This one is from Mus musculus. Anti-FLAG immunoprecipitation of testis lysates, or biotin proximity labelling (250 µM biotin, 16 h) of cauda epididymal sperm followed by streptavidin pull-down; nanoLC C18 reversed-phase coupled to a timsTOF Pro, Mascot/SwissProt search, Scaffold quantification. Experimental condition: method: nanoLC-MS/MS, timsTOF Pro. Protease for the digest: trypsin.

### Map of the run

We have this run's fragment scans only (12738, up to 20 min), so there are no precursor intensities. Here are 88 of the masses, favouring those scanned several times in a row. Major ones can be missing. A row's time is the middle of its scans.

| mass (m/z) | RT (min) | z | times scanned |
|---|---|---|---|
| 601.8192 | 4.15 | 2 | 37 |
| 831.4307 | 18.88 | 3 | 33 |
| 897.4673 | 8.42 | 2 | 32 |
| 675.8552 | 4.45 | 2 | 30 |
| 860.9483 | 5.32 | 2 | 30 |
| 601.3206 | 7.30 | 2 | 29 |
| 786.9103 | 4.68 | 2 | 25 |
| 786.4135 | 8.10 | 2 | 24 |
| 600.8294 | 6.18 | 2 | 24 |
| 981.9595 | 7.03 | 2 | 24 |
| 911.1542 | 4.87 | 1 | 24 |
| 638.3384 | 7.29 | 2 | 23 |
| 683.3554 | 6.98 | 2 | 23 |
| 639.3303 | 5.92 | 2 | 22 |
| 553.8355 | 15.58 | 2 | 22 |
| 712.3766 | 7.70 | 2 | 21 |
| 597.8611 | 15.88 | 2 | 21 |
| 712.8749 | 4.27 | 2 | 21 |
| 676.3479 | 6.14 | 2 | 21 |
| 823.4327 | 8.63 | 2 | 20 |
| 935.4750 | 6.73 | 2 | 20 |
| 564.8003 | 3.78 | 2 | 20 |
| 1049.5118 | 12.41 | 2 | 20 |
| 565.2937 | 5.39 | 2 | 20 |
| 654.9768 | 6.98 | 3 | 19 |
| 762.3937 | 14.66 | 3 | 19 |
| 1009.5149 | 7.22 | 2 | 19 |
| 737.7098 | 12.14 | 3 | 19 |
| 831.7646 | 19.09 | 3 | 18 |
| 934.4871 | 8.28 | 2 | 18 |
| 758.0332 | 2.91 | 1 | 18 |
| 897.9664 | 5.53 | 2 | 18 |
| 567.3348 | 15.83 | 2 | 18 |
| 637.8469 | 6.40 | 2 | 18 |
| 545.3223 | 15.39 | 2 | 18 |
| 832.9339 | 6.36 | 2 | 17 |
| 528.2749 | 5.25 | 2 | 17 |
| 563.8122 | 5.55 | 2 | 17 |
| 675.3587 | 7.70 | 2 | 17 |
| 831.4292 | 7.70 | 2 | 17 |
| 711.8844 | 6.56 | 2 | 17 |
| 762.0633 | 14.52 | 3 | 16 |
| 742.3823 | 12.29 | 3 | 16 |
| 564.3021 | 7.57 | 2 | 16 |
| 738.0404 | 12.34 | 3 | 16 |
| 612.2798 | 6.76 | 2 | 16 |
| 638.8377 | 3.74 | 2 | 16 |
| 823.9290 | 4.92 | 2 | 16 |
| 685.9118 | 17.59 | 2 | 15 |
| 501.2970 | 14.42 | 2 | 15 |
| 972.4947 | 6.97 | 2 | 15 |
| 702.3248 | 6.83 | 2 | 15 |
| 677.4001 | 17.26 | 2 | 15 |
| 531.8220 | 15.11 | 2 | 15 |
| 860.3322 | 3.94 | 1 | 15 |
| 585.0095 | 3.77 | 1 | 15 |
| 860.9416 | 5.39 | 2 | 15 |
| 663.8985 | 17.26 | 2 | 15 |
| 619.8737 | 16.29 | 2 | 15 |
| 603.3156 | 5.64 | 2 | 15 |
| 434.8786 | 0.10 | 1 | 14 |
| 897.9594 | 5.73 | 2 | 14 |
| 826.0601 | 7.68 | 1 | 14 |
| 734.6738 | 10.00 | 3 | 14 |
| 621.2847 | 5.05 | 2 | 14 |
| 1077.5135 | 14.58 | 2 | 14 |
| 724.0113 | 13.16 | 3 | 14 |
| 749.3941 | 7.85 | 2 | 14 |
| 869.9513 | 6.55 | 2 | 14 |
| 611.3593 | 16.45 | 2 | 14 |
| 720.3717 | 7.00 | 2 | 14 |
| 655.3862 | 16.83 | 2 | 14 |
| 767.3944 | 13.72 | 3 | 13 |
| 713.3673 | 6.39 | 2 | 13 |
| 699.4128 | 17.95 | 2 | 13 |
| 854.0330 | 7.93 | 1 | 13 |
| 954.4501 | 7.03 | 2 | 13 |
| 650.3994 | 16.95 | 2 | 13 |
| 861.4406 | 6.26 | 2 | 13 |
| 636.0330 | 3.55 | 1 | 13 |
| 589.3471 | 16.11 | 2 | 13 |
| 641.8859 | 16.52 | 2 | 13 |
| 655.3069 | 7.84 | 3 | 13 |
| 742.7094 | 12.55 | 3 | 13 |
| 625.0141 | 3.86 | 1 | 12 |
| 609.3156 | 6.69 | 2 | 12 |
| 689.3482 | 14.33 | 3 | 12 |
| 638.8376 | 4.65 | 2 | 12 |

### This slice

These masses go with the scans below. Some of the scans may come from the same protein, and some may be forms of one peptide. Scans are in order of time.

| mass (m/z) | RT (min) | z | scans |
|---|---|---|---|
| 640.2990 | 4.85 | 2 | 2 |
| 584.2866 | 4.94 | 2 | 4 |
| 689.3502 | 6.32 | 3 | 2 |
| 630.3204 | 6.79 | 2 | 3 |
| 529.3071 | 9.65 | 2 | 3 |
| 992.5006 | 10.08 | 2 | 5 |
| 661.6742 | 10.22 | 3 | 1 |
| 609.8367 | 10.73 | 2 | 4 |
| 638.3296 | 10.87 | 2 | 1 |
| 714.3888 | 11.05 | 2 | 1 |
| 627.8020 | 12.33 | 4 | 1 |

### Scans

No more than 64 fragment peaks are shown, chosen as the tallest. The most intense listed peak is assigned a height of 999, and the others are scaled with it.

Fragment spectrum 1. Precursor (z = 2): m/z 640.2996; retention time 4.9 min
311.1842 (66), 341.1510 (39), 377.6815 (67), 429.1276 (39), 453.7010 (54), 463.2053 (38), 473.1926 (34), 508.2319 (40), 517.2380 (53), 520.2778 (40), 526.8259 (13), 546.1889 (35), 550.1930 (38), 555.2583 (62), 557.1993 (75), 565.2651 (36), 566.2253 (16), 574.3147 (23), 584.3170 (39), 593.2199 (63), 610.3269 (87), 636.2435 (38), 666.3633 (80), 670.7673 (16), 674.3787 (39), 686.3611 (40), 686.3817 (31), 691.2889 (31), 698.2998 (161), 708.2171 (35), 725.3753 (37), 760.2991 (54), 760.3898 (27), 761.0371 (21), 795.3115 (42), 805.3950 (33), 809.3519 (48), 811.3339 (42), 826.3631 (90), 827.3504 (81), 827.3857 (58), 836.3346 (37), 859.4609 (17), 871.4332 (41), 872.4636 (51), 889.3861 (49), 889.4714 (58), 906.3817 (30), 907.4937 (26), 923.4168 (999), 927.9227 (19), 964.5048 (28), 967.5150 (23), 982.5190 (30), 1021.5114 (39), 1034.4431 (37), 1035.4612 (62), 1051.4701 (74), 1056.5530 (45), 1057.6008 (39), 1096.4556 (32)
Annotated peaks: 698.2998 y(6), 826.3631 y(7), 923.4168 y(8), 1051.4701 y(9), 906.3817 y(8)-NH3, 453.7010 y(8)-NH3++, 1034.4431 y(9)-NH3, 517.2380 y(9)-H2O++, 565.2651 b(5)-NH3, 795.3115 b(7)-NH3
Plausible peptides:
1) EVQPQDDSFSK: very likely
From: Predicted gene, 50092 (Gm50092, A0A3Q4EGK1)

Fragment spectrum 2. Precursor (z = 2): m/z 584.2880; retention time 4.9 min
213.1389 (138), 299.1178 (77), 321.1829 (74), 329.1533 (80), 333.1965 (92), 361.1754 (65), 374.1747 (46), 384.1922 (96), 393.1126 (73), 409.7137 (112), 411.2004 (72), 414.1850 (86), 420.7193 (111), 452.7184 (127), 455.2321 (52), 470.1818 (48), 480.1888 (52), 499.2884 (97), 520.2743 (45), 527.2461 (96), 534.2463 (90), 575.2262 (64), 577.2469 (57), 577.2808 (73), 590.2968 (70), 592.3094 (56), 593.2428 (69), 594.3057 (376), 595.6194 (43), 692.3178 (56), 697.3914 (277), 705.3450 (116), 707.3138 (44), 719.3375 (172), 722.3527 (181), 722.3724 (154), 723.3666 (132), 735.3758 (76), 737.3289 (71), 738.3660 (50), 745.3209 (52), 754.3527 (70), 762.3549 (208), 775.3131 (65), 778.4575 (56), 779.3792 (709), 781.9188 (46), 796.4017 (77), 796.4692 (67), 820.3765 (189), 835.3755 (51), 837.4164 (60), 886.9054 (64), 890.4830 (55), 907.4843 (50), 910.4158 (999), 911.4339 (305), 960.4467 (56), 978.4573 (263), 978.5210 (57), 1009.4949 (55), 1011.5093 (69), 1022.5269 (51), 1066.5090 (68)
Annotated peaks: 594.3057 y(4), 722.3527 y(5), 779.3792 y(6), 910.4158 y(7), 1009.4949 y(8), 1066.5090 y(9), 737.3289 b(7), 577.2808 y(4)-NH3, 705.3450 y(5)-NH3, 762.3549 y(6)-NH3, 480.1888 internal MGQY
Plausible peptides:
1) TGVMGQYQQR: near certain
From: Predicted gene, 50092 (Gm50092, A0A3Q4EGK1)

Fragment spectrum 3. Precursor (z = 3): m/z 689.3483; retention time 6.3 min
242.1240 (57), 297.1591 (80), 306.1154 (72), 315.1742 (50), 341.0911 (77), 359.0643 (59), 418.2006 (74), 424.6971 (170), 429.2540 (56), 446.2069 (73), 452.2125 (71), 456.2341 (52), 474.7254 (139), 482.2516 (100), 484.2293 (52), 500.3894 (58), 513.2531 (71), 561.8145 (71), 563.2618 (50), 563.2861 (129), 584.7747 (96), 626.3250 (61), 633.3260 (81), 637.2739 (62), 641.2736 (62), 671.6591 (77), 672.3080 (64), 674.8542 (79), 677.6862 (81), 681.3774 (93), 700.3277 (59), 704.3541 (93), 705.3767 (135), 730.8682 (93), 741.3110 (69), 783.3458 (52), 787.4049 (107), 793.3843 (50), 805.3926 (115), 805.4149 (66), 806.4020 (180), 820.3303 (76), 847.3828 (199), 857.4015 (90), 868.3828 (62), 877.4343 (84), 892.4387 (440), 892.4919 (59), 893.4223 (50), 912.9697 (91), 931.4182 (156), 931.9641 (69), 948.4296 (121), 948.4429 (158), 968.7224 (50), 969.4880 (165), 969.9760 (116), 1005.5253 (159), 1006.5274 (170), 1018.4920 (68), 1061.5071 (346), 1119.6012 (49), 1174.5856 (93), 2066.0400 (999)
Annotated peaks: 633.3260 y(6), 704.3541 y(7), 805.4149 y(8), 892.4387 y(9), 1005.5253 y(10), 674.8542 y(13)++, 847.3828 b(8), 948.4296 b(9), 474.7254 b(9)++, 1061.5071 b(10), 1174.5856 b(11), 931.9641 b(18)++, 429.2540 y(4)-H2O, 787.4049 y(8)-H2O, 297.1591 b(3)-H2O, 700.3277 b(7)-H2O, 931.4182 b(9)-NH3, 2066.0400 precursor, 1006.5274 y(10) isotope
Plausible peptides:
1) KDATSSQETLLSTAADKDGK: very likely
From: Cylicin-2 (Cylc2, A0A571BEE2)

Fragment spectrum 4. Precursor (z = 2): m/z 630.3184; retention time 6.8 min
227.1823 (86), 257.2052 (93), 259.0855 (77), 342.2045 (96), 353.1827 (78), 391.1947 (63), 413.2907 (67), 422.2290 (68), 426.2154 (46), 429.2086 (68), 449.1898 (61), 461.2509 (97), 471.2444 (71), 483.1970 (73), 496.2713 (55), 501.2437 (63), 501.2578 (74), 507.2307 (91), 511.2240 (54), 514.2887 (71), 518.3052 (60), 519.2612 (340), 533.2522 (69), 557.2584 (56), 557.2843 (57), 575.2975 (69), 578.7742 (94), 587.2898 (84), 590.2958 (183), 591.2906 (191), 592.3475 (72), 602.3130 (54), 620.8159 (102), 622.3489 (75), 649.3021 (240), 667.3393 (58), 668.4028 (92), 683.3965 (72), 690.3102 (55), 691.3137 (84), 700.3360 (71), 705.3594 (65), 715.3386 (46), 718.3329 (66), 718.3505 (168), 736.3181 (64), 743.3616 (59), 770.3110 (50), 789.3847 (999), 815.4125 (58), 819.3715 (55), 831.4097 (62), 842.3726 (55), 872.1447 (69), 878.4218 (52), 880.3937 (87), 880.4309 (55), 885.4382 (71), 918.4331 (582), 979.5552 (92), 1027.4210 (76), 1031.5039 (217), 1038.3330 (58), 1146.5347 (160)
Annotated peaks: 391.1947 y(3), 519.2612 y(4), 590.2958 y(5), 718.3505 y(6), 789.3847 y(7), 918.4331 y(8), 1031.5039 y(9), 1146.5347 y(10), 342.2045 b(3), 471.2444 b(4), 501.2437 y(4)-H2O, 700.3360 y(6)-H2O
Plausible peptides:
1) LDLEAQAQESR: near certain
From: IQ and AAA domain-containing protein 1-like (Iqca1l, A6H690)

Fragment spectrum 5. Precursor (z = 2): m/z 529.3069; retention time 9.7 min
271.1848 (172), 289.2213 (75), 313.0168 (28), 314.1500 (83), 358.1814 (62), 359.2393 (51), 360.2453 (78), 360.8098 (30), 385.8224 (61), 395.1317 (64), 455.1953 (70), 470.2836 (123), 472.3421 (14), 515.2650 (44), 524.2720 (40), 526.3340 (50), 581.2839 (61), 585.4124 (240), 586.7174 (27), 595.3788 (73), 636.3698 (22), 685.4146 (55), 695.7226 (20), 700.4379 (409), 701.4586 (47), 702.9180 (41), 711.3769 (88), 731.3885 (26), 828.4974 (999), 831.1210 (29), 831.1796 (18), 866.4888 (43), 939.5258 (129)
Annotated peaks: 359.2393 y(3), 585.4124 y(5), 700.4379 y(6), 828.4974 y(7), 939.5258 y(8)-NH3, 455.1953 b(4)-H2O
Plausible peptides:
1) TQQDILALR: very likely
From: Dynein regulatory complex protein 10 (Iqcd, Q9D3V1)

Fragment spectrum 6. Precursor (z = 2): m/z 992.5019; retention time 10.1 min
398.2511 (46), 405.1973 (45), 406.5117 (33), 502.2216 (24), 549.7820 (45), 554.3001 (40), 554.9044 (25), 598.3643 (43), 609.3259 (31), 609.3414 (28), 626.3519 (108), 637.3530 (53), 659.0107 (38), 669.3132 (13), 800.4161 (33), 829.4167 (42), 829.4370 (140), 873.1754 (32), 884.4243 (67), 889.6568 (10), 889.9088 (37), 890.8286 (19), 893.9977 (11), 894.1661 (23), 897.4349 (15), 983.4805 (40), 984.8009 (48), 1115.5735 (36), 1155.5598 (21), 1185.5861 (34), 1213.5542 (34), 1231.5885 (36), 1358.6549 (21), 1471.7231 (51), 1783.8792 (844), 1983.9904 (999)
Annotated peaks: 405.1973 y(3), 829.4370 y(7), 1115.5735 y(10), 1358.6549 y(12), 1471.7231 y(13), 1783.8792 y(16), 626.3519 b(6), 983.4805 b(9), 1155.5598 b(11), 502.2216 y(4)-H2O, 1213.5542 y(11)-NH3, 609.3259 b(6)-NH3, 1983.9904 precursor
Plausible peptides:
1) SLPSQLQN[+0.9840]NTAPVIDEEK: likely
2) SLPSQLQNN[+0.9840]TAPVIDEEK: long shot
3) SLPSQLQ[+0.9840]NNTAPVIDEEK: long shot
Too few site-determining ions to place the modification firmly.
From: Cylicin-2 (Cylc2, A0A571BEE2)

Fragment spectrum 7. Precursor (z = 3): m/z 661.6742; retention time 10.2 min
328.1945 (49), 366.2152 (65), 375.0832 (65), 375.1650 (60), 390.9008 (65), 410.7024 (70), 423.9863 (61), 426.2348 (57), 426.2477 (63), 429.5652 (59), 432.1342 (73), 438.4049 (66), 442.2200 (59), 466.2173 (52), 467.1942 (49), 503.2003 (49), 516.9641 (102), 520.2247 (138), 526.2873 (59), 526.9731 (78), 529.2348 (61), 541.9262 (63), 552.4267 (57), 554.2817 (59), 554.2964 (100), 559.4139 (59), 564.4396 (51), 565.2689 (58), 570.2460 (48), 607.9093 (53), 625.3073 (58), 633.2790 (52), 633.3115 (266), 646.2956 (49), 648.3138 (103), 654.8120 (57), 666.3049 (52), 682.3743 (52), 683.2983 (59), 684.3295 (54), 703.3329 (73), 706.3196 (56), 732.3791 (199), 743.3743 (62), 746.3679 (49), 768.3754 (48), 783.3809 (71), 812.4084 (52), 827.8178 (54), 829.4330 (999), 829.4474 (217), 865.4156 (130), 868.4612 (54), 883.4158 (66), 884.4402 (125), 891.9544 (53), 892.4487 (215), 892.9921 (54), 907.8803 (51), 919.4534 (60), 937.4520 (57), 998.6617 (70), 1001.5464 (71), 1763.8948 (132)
Annotated peaks: 520.2247 y(4), 633.3115 y(5), 732.3791 y(6), 829.4330 y(7), 891.9544 y(16)++, 868.4612 b(8), 503.2003 y(4)-NH3, 812.4084 y(7)-NH3, 442.2200 y(8)-NH3++, 426.2348 internal LPSQ, 554.2817 internal PVIDE, 554.2964 internal PSQLQ
Plausible peptides:
1) SLPSQLQNNTAPVIDEEK: very likely
From: Cylicin-2 (Cylc2, A0A571BEE2)

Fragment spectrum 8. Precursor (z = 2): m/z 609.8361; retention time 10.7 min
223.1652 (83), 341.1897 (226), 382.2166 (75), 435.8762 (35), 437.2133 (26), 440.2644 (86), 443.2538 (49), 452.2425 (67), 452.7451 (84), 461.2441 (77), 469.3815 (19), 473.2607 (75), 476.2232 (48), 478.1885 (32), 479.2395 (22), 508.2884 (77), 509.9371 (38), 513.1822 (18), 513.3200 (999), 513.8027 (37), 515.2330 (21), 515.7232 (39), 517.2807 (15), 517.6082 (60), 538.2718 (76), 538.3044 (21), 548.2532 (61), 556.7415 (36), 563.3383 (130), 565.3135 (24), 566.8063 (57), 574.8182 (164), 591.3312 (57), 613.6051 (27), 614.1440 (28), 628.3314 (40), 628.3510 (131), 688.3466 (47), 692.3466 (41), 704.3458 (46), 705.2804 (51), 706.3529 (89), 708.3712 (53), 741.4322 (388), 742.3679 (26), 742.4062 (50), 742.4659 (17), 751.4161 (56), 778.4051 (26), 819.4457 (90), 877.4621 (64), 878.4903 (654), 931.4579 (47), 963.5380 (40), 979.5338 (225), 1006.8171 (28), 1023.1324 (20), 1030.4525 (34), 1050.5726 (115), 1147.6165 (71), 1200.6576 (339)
Annotated peaks: 513.3200 y(4), 628.3510 y(5), 741.4322 y(6), 878.4903 y(7), 979.5338 y(8), 1050.5726 y(9), 1147.6165 y(10), 341.1897 b(4), 591.3312 b(6), 706.3529 b(7), 931.4579 b(9), 517.2807 y(9)-NH3++, 565.3135 y(10)-H2O++, 688.3466 b(7)-H2O
Plausible peptides:
1) APATHLDPQLR: near certain
From: Pyruvate carboxylase, mitochondrial (Pc, Q05920)

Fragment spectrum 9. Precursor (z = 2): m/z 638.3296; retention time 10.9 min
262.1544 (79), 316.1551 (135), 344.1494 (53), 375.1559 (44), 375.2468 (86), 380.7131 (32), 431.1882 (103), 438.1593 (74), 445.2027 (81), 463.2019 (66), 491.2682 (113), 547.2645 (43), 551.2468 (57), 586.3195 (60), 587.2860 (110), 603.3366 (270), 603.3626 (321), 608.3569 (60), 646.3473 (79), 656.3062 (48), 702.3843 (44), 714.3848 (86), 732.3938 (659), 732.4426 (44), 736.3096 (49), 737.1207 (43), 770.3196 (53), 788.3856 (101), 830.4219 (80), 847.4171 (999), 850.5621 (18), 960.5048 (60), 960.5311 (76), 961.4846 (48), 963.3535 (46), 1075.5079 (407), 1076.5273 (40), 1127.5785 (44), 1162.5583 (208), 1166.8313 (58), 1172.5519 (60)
Annotated peaks: 262.1544 y(2), 603.3366 y(5), 732.3938 y(6), 847.4171 y(7), 960.5048 y(8), 1075.5079 y(9), 1162.5583 y(10), 316.1551 b(3), 586.3195 y(5)-NH3, 714.3848 y(6)-H2O, 344.1494 internal DID
Plausible peptides:
1) LSDIDELDLSR: near certain
From: Leucine-rich repeat-containing protein 18 (Lrrc18, Q9CQ07)

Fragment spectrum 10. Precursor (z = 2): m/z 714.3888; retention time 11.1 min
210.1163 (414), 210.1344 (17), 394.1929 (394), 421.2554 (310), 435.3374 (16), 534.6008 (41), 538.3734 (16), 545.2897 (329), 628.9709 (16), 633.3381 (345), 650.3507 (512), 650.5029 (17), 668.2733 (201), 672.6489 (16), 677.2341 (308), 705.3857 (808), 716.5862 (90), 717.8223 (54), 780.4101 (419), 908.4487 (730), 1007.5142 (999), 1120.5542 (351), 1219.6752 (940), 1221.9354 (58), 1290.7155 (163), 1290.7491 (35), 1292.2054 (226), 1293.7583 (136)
Annotated peaks: 650.3507 y(5), 908.4487 y(7), 1007.5142 y(8), 1219.6752 y(10), 1290.7155 y(11), 421.2554 b(4), 633.3381 y(5)-NH3, 705.3857 precursor-H2O++
Plausible peptides:
1) HAVLVEEFSQIR: very likely
From: Dynein regulatory complex protein 10 (Iqcd, Q9D3V1)

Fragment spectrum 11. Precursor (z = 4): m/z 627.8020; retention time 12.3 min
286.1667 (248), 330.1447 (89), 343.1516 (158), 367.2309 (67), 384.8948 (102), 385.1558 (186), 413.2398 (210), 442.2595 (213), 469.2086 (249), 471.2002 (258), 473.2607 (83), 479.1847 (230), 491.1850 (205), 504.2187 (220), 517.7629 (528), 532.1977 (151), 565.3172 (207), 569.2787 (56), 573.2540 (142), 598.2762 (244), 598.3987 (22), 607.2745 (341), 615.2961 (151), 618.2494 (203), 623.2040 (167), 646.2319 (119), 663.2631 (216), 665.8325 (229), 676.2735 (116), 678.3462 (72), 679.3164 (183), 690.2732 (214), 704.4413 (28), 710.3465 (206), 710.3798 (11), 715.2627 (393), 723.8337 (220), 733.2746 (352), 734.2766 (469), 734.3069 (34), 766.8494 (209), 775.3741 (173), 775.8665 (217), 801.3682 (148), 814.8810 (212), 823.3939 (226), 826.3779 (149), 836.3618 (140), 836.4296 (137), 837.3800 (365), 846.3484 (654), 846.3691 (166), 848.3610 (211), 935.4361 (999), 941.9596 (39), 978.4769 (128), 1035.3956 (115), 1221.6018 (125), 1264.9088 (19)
Annotated peaks: none
Plausible peptides: unknown

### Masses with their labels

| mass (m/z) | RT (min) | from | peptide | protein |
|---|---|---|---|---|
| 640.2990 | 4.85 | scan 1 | EVQPQDDSFSK | Predicted gene, 50092 (A0A3Q4EGK1) |
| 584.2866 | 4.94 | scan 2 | TGVMGQYQQR | Predicted gene, 50092 (A0A3Q4EGK1) |
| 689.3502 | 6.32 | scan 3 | KDATSSQETLLSTAADKDGK | Cylc2 |
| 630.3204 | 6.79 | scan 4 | LDLEAQAQESR | Iqca1l |
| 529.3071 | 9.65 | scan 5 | TQQDILALR | Iqcd |
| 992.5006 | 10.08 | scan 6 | SLPSQLQN[+0.9840]NTAPVIDEEK (site uncertain) | Cylc2 |
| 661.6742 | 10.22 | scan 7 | SLPSQLQNNTAPVIDEEK | Cylc2 |
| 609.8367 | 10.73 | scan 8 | APATHLDPQLR | Pc |
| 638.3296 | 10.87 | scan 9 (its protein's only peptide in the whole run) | LSDIDELDLSR | Lrrc18 (rests on one peptide) |
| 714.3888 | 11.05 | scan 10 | HAVLVEEFSQIR | Iqcd |
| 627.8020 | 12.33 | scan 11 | unlabelled | - |

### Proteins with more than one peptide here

- Scans 1 and 2: 2 peptides of Predicted gene, 50092 (Gm50092, A0A3Q4EGK1). These scans cover residues 136-145 and 544-554 of its 575 residues.
- Scans 3, 6 and 7: 2 peptides of Cylicin-2 (Cylc2, A0A571BEE2). These scans cover residues 49-66 and 296-315 of its 422 residues.
- Scans 5 and 10: 2 peptides of Dynein regulatory complex protein 10 (Iqcd, Q9D3V1). These scans cover residues 291-299 and 366-377 of its 458 residues.